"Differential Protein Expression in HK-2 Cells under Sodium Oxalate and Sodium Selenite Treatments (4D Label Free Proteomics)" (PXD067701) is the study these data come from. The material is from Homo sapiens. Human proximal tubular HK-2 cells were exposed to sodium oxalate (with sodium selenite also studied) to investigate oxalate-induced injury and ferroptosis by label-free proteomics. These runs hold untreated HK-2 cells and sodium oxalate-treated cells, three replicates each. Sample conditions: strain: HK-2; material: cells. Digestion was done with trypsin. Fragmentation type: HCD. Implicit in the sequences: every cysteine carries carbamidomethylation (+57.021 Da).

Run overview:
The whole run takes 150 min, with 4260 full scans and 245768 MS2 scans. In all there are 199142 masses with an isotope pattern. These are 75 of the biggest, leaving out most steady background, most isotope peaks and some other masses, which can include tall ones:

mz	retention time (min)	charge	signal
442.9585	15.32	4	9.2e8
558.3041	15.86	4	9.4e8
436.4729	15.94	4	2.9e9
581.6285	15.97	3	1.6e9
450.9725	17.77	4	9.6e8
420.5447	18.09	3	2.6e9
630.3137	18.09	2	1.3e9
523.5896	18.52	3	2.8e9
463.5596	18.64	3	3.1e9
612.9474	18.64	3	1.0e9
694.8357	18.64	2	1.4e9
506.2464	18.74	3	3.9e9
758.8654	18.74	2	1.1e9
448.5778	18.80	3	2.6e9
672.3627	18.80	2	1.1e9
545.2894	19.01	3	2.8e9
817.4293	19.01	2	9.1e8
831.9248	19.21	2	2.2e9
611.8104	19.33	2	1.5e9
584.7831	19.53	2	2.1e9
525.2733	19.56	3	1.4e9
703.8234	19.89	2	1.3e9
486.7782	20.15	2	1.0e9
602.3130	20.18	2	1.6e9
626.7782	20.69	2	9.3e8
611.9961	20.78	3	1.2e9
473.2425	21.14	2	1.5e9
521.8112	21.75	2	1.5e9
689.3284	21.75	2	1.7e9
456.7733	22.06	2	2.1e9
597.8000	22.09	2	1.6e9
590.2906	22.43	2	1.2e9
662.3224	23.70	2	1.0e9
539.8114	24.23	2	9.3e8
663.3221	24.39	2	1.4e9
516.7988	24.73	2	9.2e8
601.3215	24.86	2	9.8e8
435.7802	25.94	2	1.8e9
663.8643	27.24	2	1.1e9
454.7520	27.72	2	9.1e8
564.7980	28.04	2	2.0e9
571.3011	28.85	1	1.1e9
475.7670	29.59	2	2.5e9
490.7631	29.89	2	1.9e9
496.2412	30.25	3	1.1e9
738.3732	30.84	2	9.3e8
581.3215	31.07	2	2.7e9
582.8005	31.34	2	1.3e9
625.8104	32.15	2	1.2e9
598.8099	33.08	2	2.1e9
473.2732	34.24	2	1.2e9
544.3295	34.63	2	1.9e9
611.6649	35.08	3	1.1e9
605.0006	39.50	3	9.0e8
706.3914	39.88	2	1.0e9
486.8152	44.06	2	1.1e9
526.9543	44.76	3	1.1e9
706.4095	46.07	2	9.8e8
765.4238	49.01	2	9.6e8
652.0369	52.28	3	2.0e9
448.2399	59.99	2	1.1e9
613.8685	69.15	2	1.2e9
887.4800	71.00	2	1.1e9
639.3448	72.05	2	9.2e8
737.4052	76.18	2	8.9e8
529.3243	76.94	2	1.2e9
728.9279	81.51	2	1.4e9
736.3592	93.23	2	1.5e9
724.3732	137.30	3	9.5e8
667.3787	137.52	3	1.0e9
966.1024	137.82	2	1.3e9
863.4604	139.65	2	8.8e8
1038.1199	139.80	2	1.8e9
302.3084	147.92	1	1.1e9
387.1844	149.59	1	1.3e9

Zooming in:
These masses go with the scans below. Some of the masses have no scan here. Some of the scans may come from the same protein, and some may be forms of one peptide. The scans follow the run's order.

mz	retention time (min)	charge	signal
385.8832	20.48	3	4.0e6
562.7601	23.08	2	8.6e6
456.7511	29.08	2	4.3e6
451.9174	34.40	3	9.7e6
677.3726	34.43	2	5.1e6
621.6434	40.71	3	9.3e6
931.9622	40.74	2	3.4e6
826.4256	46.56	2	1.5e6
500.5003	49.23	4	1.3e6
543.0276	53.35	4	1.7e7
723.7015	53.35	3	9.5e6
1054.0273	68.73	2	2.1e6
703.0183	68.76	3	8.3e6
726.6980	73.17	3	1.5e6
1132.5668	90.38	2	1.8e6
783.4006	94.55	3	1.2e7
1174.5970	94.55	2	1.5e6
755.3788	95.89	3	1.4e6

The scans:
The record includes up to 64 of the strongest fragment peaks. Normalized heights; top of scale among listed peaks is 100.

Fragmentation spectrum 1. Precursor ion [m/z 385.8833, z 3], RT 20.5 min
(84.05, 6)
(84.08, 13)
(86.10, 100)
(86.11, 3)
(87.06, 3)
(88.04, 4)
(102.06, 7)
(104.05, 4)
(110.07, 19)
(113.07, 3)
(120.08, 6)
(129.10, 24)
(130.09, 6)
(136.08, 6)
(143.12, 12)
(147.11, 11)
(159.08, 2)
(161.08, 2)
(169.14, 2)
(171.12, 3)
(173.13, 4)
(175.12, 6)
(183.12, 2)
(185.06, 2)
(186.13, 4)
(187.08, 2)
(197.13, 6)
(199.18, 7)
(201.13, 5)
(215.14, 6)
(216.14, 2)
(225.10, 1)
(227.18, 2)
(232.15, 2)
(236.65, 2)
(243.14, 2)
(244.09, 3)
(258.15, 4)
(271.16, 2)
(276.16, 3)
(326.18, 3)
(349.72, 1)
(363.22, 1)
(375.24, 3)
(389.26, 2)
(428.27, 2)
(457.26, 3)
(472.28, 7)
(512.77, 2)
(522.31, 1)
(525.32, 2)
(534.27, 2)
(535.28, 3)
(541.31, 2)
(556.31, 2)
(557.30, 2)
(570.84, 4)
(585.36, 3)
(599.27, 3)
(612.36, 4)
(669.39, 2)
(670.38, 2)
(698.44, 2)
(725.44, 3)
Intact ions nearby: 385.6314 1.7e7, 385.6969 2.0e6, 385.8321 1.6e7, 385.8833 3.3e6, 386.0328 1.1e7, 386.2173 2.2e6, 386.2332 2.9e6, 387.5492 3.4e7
Possible peptides:
1. IEGMLSHQLK: 0.75
Protein: Proliferation-associated protein 2G4 (PA2G4, Q9UQ80), if the peptide is right
Matched peaks:
147.11 → y1
525.32 → y4
612.36 → y5
725.44 → y6
363.22 → y6++
457.26 → y8++
243.14 → b2
129.10 → y1-H2O
130.09 → y1-NH3
512.77 → y9-H2O++
215.14 → a2
173.13 → internal LS-CO
183.12 → internal LS-H2O
187.08 → internal EG
201.13 → internal LS
84.05 → E-H2O immonium
84.08 → K-NH3 immonium
86.10 → L/I immonium
102.06 → E immonium
104.05 → M immonium
110.07 → H immonium

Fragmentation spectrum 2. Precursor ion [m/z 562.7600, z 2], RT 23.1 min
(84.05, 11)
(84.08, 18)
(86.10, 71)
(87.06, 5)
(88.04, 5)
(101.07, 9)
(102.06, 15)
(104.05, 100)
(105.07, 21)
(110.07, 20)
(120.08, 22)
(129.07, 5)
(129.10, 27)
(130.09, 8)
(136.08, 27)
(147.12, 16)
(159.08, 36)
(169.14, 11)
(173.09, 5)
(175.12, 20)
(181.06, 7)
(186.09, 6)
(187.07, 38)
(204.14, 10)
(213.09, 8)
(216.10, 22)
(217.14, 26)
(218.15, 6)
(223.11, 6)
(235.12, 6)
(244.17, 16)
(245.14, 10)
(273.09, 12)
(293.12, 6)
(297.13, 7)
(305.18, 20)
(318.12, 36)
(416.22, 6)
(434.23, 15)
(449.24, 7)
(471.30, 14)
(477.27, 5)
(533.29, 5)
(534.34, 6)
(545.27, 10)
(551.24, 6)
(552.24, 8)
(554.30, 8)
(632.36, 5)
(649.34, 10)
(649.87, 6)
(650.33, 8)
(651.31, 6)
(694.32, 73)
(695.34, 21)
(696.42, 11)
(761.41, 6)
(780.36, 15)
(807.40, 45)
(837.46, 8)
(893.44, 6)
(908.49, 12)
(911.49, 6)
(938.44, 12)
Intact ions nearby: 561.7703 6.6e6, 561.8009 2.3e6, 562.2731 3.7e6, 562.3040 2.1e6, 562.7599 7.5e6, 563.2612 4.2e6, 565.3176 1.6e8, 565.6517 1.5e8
Possible peptides:
1. DAMIMEETGK: 0.99
Protein: Proliferation-associated protein 2G4 (PA2G4, Q9UQ80)
Matched peaks:
147.12 → y1
204.14 → y2
305.18 → y3
434.23 → y4
694.32 → y6
807.40 → y7
938.44 → y8
187.07 → b2
318.12 → b3
129.10 → y1-H2O
130.09 → y1-NH3
416.22 → y4-H2O
88.04 → a1
159.08 → a2
217.14 → internal MI-CO
245.14 → internal MI
84.05 → E-H2O immonium
84.08 → K-NH3 immonium
86.10 → L/I immonium
102.06 → E immonium
104.05 → M immonium

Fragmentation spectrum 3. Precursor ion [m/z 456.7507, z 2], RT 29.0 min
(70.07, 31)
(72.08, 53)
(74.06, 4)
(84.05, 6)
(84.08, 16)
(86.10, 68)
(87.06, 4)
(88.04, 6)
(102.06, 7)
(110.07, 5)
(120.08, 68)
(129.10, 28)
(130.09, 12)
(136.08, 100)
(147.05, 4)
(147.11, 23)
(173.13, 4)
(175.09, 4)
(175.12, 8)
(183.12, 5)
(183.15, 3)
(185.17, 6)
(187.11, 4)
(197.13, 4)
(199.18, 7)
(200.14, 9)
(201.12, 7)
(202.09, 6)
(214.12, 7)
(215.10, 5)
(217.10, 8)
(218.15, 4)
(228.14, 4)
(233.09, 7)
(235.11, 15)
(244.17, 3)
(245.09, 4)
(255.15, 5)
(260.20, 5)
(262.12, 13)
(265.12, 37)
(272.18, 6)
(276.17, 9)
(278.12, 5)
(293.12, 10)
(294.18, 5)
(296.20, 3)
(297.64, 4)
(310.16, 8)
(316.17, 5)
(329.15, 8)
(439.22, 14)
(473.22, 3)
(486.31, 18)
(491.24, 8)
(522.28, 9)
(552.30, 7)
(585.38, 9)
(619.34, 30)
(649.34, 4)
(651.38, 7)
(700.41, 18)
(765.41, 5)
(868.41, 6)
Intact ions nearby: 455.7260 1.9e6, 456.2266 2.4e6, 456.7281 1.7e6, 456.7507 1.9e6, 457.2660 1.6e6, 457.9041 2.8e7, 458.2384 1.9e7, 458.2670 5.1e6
Possible peptides:
1. FNVLYEK: 0.80
Protein: Proliferation-associated protein 2G4 (PA2G4, Q9UQ80), if the peptide is right
Matched peaks:
147.11 → y1
439.22 → y3
552.30 → y4
651.38 → y5
765.41 → y6
262.12 → b2
129.10 → y1-H2O
130.09 → y1-NH3
245.09 → b2-NH3
619.34 → b5-H2O
214.12 → internal NV
265.12 → internal YE-CO
293.12 → internal YE
72.08 → V immonium
84.05 → E-H2O immonium
84.08 → K-NH3 immonium
86.10 → L/I immonium
87.06 → N immonium
102.06 → E immonium
120.08 → F immonium
136.08 → Y immonium

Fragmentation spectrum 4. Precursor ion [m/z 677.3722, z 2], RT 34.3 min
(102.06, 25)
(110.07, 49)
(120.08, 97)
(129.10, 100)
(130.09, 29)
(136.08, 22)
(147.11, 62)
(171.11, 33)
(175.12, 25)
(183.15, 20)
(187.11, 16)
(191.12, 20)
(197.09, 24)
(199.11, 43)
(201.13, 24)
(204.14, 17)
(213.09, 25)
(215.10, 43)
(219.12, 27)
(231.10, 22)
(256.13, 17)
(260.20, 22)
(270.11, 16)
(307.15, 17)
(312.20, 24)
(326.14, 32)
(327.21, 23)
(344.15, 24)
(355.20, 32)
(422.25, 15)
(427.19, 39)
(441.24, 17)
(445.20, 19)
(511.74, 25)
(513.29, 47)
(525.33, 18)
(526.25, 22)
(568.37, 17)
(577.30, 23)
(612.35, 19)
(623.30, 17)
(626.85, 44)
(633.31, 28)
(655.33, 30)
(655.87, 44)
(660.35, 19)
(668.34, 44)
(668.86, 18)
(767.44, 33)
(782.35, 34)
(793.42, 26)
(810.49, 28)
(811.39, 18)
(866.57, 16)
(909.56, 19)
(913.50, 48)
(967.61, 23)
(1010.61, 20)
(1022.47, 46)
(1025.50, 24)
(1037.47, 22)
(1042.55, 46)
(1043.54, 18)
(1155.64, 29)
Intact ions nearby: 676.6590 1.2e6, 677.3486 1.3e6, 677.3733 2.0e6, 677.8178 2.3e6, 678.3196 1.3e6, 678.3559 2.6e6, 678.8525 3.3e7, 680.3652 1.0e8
Possible peptides:
1. TPIEGMLSHQLK: 0.99
Protein: Proliferation-associated protein 2G4 (PA2G4, Q9UQ80)
Matched peaks:
147.11 → y1
260.20 → y2
612.35 → y5
913.50 → y8
1042.55 → y9
1155.64 → y10
626.85 → y11++
199.11 → b2
312.20 → b3
441.24 → b4
129.10 → y1-H2O
130.09 → y1-NH3
171.11 → a2
668.86 → precursor-NH3++
102.06 → E immonium
110.07 → H immonium

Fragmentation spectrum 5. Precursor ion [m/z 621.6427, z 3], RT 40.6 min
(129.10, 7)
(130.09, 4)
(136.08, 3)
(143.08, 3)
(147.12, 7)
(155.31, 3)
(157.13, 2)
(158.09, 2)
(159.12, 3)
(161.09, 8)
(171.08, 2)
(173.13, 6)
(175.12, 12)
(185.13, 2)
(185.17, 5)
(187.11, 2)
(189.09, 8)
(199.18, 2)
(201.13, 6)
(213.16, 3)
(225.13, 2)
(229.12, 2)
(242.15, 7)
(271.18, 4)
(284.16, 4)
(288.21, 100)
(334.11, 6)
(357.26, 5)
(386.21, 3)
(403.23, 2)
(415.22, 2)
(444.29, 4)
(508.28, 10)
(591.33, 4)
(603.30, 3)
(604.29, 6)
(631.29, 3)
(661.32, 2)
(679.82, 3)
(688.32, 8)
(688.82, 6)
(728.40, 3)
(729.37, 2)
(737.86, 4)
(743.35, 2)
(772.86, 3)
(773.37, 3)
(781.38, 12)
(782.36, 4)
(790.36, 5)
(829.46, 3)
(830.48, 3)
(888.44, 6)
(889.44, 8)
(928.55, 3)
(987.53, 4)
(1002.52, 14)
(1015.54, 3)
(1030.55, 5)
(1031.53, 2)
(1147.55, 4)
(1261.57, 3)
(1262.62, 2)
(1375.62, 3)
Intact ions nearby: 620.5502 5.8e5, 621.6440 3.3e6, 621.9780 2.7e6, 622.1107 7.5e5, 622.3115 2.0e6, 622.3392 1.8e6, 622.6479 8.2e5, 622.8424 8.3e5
Possible peptides:
1. TSISVNNCVCHFSPLK: 0.99
Protein: Proliferation-associated protein 2G4 (PA2G4, Q9UQ80)
Matched peaks:
147.12 → y1
357.26 → y3
444.29 → y4
888.44 → y7
987.53 → y8
1147.55 → y9
1261.57 → y10
631.29 → y10++
1375.62 → y11
688.32 → y11++
737.86 → y12++
781.38 → y13++
189.09 → b2
129.10 → y1-H2O
130.09 → y1-NH3
679.82 → y11-NH3++
772.86 → y13-NH3++
171.08 → b2-H2O
284.16 → b3-H2O
161.09 → a2

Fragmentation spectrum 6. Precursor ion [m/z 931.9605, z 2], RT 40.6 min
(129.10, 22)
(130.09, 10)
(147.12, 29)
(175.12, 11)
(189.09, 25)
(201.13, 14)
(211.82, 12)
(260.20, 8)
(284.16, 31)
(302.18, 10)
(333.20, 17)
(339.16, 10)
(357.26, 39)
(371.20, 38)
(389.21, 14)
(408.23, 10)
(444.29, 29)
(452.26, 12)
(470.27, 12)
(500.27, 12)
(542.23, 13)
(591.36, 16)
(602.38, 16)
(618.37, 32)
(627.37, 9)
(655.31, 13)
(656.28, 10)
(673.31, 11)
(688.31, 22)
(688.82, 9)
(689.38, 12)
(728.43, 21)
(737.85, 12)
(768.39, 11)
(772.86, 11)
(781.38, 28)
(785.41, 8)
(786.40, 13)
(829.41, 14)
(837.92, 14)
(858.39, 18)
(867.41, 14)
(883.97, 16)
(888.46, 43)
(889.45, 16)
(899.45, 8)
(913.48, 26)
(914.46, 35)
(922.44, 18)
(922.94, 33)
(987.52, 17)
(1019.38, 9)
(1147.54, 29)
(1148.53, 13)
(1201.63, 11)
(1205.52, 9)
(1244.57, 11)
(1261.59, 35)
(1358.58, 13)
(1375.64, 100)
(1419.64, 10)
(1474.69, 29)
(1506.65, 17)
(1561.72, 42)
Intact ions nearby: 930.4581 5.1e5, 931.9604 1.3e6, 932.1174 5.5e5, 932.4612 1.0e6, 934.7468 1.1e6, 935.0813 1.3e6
The same neutral mass as scan 5, at another charge and at about the same time. Recurring here: scan 5's y4, y8, y9, y10, y11, y11++, y12++ and y13++.
Possible peptides:
1. TSISVNNCVCHFSPLK: 0.99
Protein: Proliferation-associated protein 2G4 (PA2G4, Q9UQ80)
Matched peaks:
147.12 → y1
260.20 → y2
357.26 → y3
444.29 → y4
591.36 → y5
888.46 → y7
987.52 → y8
1147.54 → y9
1261.59 → y10
1375.64 → y11
688.31 → y11++
1474.69 → y12
737.85 → y12++
1561.72 → y13
781.38 → y13++
837.92 → y14++
189.09 → b2
302.18 → b3
389.21 → b4
1419.64 → b12
1506.65 → b13
129.10 → y1-H2O
130.09 → y1-NH3
1244.57 → y10-NH3
1358.58 → y11-NH3
772.86 → y13-NH3++
829.41 → y14-NH3++
284.16 → b3-H2O
371.20 → b4-H2O
470.27 → b5-H2O
858.39 → b8-H2O
922.94 → precursor-H2O++
201.13 → internal SI

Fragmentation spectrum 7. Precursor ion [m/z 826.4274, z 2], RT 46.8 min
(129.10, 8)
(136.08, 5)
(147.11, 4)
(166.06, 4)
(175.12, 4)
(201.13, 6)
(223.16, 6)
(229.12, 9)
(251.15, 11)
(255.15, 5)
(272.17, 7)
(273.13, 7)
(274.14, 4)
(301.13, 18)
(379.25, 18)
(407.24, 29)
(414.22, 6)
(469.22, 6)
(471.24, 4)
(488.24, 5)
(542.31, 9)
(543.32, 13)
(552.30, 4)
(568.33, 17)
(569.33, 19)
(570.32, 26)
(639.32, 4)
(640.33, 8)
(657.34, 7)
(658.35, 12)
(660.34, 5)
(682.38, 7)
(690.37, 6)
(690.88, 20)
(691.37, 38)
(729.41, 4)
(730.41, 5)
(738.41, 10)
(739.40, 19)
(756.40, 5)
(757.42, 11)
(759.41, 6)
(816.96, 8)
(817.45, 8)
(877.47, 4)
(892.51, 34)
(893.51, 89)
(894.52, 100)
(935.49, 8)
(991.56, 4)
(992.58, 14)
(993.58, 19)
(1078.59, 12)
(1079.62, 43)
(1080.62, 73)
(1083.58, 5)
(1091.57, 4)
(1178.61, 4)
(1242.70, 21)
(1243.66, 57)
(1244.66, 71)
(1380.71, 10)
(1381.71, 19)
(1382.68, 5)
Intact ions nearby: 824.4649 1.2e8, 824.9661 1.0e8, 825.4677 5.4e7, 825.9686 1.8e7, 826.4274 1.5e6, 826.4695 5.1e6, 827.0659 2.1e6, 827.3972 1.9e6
Possible peptides:
1. VEASSSGVSVLSLCEK: 0.55
Protein: Proliferation-associated protein 2G4 (PA2G4, Q9UQ80), if the peptide is right
Matched peaks:
147.11 → y1
935.49 → y8
1091.57 → y10
1178.61 → y11
229.12 → b2
129.10 → y1-H2O
201.13 → a2

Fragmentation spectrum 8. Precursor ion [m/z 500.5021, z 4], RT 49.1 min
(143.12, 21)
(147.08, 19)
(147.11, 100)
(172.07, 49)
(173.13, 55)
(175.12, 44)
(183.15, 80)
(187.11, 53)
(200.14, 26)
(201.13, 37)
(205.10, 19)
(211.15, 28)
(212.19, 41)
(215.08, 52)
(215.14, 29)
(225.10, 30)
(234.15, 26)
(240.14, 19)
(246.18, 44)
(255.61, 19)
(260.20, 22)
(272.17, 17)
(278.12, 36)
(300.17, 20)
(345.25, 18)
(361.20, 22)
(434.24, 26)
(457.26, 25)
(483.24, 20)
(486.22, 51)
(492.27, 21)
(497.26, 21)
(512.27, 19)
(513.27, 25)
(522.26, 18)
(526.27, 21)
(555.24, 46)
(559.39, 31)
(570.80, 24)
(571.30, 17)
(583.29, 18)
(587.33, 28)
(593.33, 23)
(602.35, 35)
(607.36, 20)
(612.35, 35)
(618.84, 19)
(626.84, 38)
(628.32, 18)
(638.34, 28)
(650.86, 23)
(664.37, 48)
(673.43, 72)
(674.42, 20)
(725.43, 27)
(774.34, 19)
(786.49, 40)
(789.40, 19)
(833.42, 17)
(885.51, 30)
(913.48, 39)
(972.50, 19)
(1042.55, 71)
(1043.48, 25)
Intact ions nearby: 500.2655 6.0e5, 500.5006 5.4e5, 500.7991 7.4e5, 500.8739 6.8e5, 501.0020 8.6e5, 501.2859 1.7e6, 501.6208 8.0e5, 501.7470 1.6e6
Against scan 4, this peptide measures about 645.25 Da heavier. The peaks in common include that scan's y1, y2, y5, y8, y9 and y11++.
Possible peptides:
1. HSFNCTPIEGMLSHQLK: 0.99
Protein: Proliferation-associated protein 2G4 (PA2G4, Q9UQ80)
Matched peaks:
147.11 → y1
260.20 → y2
612.35 → y5
725.43 → y6
913.48 → y8
457.26 → y8++
1042.55 → y9
626.84 → y11++
225.10 → b2
486.22 → b4

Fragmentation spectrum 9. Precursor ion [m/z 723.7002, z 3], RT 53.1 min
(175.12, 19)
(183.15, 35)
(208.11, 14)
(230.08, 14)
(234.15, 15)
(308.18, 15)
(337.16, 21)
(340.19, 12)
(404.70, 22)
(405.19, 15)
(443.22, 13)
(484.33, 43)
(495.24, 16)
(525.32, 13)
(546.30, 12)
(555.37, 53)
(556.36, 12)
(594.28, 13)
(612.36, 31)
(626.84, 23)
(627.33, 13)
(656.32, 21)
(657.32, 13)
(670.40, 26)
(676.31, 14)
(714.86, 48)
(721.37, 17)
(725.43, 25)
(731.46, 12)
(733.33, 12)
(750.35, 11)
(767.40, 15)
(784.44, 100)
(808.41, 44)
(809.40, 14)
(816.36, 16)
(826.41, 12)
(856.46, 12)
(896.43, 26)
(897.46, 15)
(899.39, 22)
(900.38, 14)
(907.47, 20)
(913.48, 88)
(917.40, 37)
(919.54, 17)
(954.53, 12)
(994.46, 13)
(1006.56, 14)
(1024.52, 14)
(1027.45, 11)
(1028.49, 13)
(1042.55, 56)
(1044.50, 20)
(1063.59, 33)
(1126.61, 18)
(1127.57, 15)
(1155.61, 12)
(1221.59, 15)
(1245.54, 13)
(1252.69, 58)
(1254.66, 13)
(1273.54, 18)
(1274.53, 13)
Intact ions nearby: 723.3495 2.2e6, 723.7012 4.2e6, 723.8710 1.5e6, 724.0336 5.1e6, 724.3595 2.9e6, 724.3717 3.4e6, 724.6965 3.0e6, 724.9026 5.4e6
Compared with scan 8, the neutral mass is about 170.10 Da heavier. The peaks in common include scan 8's y5, y6, y8, y9 and y11++. Shifted by that mass: that scan's b4 to 656.32 (b6 here).
Possible peptides:
1. VAHSFNCTPIEGMLSHQLK: 0.99
Protein: Proliferation-associated protein 2G4 (PA2G4, Q9UQ80)
Matched peaks:
525.32 → y4
612.36 → y5
725.43 → y6
856.46 → y7
913.48 → y8
1042.55 → y9
1155.61 → y10
1252.69 → y11
626.84 → y11++
308.18 → b3
656.32 → b6
816.36 → b7
917.40 → b8
657.32 → b12++
1024.52 → y9-H2O
899.39 → b8-H2O
900.38 → b8-NH3
340.19 → internal PIE

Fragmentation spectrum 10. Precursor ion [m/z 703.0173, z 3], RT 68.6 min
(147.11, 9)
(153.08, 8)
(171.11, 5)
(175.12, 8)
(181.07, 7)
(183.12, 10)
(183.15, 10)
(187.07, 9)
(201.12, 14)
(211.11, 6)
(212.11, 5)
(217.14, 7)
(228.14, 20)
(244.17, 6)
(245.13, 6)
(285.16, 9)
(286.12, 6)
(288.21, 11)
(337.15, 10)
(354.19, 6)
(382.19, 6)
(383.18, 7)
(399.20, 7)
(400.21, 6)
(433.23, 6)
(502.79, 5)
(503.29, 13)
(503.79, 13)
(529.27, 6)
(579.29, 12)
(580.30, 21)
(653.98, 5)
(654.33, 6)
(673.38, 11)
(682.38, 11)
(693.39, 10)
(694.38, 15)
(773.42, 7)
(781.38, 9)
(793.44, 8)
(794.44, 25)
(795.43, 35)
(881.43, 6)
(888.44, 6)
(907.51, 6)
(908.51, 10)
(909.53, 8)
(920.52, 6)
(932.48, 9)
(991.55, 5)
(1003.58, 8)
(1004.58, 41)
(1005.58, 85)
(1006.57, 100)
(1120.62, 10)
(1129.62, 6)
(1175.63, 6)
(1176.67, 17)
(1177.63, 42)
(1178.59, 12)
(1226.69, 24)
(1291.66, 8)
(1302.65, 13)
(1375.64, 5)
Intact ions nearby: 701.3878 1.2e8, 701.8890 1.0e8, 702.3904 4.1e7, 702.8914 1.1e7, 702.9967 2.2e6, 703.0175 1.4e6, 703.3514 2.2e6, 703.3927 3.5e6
Compared with scan 6, this peptide measures about 244.12 Da heavier. The peaks in common include that scan's y1, y11 and y13++.
Possible peptides:
1. FPTSISVNNCVCHFSPLK: 0.55
Protein: Proliferation-associated protein 2G4 (PA2G4, Q9UQ80), if the peptide is right
Matched peaks:
147.11 → y1
888.44 → y7
1375.64 → y11
781.38 → y13++
881.43 → y15++
245.13 → b2
217.14 → a2

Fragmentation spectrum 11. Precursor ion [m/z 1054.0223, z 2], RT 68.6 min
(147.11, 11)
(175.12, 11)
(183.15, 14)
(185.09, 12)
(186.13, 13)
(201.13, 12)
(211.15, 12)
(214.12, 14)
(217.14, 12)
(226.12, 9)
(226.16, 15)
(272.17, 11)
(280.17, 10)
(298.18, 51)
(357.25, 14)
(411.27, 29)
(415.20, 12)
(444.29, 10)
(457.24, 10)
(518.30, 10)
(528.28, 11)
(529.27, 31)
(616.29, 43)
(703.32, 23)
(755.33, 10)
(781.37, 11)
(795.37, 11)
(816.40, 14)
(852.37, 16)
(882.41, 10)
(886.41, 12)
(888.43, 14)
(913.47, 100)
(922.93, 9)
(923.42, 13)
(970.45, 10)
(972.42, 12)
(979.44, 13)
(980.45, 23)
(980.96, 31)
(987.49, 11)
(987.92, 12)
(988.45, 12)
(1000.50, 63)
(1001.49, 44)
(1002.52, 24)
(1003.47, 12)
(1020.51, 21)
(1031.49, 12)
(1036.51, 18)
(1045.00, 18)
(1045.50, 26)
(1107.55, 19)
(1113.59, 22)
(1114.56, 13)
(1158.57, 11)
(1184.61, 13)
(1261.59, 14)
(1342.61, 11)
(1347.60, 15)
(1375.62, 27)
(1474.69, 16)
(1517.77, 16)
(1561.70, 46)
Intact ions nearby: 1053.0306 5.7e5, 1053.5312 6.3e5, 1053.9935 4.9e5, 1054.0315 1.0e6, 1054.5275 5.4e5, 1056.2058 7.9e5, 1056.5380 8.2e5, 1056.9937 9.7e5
Compared with scan 6, this peptide measures about 244.12 Da heavier. The peaks in common include that scan's y1, y3, y4, y10, y11, y12, y13 and y13++.
Possible peptides:
1. FPTSISVNNCVCHFSPLK: 0.99
Protein: Proliferation-associated protein 2G4 (PA2G4, Q9UQ80)
Matched peaks:
147.11 → y1
357.25 → y3
444.29 → y4
888.43 → y7
987.49 → y8
1261.59 → y10
1375.62 → y11
1474.69 → y12
1561.70 → y13
781.37 → y13++
980.96 → b17++
922.93 → y16-H2O++
923.42 → y16-NH3++
415.20 → b4-H2O
528.28 → b5-H2O
217.14 → a2
1045.00 → precursor-H2O++
1045.50 → precursor-NH3++

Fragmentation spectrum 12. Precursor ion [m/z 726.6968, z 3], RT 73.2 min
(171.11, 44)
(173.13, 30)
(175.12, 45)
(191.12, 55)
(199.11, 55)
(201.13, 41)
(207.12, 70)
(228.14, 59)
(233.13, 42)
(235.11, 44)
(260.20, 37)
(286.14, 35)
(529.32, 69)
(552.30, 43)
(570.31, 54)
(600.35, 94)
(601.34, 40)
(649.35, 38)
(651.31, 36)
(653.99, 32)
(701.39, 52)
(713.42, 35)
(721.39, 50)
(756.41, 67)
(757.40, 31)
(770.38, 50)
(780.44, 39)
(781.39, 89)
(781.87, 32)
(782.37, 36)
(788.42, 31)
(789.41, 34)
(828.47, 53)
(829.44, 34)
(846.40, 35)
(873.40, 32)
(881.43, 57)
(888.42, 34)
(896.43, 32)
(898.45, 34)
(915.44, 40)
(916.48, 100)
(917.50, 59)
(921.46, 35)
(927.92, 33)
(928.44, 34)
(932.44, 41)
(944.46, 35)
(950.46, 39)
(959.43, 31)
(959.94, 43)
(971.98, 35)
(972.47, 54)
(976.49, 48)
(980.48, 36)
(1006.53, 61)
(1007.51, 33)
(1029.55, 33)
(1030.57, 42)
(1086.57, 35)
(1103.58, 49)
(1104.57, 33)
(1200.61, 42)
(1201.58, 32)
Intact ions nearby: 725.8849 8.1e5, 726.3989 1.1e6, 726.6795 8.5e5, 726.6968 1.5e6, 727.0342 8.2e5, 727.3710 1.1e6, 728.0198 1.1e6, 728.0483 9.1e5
Possible peptides: unassigned

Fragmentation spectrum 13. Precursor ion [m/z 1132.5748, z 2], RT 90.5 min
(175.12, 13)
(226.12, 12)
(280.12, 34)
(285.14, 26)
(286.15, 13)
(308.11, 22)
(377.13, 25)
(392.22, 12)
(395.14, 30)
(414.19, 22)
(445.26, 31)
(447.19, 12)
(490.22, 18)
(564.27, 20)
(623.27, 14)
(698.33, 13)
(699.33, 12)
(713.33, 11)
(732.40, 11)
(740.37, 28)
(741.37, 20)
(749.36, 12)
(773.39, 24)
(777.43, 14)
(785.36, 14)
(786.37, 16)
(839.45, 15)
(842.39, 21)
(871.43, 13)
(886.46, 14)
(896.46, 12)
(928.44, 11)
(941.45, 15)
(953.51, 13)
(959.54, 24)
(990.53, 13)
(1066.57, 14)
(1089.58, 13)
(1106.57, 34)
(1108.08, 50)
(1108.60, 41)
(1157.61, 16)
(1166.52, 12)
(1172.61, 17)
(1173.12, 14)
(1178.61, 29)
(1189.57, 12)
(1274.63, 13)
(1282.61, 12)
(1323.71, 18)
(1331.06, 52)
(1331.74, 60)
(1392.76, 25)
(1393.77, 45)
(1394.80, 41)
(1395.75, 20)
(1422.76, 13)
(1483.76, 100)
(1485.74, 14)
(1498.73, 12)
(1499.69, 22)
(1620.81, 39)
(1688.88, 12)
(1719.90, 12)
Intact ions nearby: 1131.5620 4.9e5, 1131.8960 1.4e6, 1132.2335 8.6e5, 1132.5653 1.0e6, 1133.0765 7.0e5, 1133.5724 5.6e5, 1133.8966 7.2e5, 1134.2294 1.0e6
Possible peptides:
1. AEFEVHEVYAVDVLVSSGEGK: 0.90
Protein: Proliferation-associated protein 2G4 (PA2G4, Q9UQ80)
Matched peaks:
564.27 → y6
990.53 → y10
1089.58 → y11
1323.71 → y13
1422.76 → y14
1688.88 → y16
713.33 → b6
842.39 → b7
941.45 → b8
1274.63 → b11

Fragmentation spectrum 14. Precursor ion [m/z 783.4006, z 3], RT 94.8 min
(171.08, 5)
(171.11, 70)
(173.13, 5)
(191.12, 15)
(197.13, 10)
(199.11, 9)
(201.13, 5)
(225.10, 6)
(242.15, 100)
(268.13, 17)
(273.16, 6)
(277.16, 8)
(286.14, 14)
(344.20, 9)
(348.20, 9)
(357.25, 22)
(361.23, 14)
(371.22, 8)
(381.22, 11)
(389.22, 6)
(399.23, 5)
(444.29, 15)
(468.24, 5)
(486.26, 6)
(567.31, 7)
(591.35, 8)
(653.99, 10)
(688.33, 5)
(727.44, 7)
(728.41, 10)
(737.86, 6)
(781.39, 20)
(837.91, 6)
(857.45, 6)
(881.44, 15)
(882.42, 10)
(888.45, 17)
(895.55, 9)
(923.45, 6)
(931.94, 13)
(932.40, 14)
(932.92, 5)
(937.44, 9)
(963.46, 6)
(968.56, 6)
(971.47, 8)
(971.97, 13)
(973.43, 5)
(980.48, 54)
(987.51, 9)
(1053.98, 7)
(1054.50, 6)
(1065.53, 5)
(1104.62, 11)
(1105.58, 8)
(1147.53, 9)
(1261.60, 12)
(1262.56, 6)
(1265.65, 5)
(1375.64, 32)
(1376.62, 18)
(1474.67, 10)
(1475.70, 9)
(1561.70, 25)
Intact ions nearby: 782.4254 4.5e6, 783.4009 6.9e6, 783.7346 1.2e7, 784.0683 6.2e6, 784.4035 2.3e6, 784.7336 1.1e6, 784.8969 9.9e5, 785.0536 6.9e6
Compared with scan 11, the neutral mass is about 241.15 Da heavier. Recurring here: that scan's y3, y4, y8, y10, y11, y12 and y13.
Possible peptides:
1. GIAFPTSISVNNCVCHFSPLK: 0.99
Protein: Proliferation-associated protein 2G4 (PA2G4, Q9UQ80)
Matched peaks:
357.25 → y3
444.29 → y4
591.35 → y5
728.41 → y6
888.45 → y7
987.51 → y8
1147.53 → y9
1261.60 → y10
1375.64 → y11
688.33 → y11++
1474.67 → y12
737.86 → y12++
1561.70 → y13
837.91 → y14++
881.44 → y15++
931.94 → y16++
980.48 → y17++
171.11 → b2
242.15 → b3
389.22 → b4
923.45 → y16-NH3++
971.47 → y17-H2O++
971.97 → y17-NH3++
173.13 → internal SI-CO
199.11 → internal PT
201.13 → internal SI
268.13 → internal PTS-H2O
286.14 → internal PTS
399.23 → internal PTSI
486.26 → internal PTSIS

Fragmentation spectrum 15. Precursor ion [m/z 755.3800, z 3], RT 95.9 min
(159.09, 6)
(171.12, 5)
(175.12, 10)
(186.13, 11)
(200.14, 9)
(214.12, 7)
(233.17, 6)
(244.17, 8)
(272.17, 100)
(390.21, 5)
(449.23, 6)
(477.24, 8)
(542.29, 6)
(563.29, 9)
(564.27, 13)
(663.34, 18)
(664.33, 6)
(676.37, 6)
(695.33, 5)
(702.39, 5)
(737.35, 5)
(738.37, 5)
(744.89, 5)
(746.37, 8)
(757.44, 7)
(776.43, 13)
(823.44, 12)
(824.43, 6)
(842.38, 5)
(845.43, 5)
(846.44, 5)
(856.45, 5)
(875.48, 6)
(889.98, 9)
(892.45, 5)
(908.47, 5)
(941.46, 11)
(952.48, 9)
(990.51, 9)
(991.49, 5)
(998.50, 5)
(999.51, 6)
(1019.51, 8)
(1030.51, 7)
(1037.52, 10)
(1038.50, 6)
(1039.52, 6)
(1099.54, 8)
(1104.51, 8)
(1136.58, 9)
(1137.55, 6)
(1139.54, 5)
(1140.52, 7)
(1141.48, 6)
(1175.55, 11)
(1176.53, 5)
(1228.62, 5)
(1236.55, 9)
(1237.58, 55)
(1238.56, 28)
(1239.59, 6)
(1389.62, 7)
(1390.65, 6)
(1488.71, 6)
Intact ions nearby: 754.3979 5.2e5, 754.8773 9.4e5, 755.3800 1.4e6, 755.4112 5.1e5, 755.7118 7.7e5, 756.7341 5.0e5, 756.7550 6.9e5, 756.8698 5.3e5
Same neutral mass as scan 13, in a different charge state, but 5 min later. Recurring here: scan 13's b7, b8, y6 and y10.
Possible peptides:
1. AEFEVHEVYAVDVLVSSGEGK: 0.90
Protein: Proliferation-associated protein 2G4 (PA2G4, Q9UQ80)
Matched peaks:
390.21 → y4
477.24 → y5
564.27 → y6
663.34 → y7
776.43 → y8
875.48 → y9
990.51 → y10
842.38 → b7
941.46 → b8
1104.51 → b9
1175.55 → b10
1389.62 → b12
695.33 → b12++
1488.71 → b13
186.13 → y2-H2O

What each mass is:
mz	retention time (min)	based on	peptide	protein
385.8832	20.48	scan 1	IEGMLSHQLK (uncertain)	PA2G4, if the peptide is right
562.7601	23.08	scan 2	DAMIMEETGK	PA2G4
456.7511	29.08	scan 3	FNVLYEK (uncertain)	PA2G4, if the peptide is right
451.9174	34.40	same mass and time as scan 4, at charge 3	TPIEGMLSHQLK	PA2G4
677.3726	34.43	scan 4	TPIEGMLSHQLK	PA2G4
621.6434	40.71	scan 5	TSISVNNCVCHFSPLK	PA2G4
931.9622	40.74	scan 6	TSISVNNCVCHFSPLK	PA2G4
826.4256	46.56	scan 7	VEASSSGVSVLSLCEK (uncertain)	PA2G4, if the peptide is right
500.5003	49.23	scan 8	HSFNCTPIEGMLSHQLK	PA2G4
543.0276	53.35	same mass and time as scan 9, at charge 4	VAHSFNCTPIEGMLSHQLK	PA2G4
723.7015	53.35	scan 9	VAHSFNCTPIEGMLSHQLK	PA2G4
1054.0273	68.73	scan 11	FPTSISVNNCVCHFSPLK	PA2G4
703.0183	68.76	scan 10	FPTSISVNNCVCHFSPLK (uncertain)	PA2G4, if the peptide is right
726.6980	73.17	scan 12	unlabelled	-
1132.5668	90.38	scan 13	AEFEVHEVYAVDVLVSSGEGK	PA2G4
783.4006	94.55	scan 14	GIAFPTSISVNNCVCHFSPLK	PA2G4
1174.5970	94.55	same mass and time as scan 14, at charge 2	GIAFPTSISVNNCVCHFSPLK	PA2G4
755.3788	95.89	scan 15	AEFEVHEVYAVDVLVSSGEGK	PA2G4

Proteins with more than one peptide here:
- Scans 2, 4, 5, 6, 8, 9, 11, 13, 14 and 15: 8 peptides of Proliferation-associated protein 2G4 (PA2G4, Q9UQ80). These scans cover residues 53-62, 73-93, 173-191 and 216-236 of its 394 residues. Scans 1, 3, 7 and 10 may belong here too.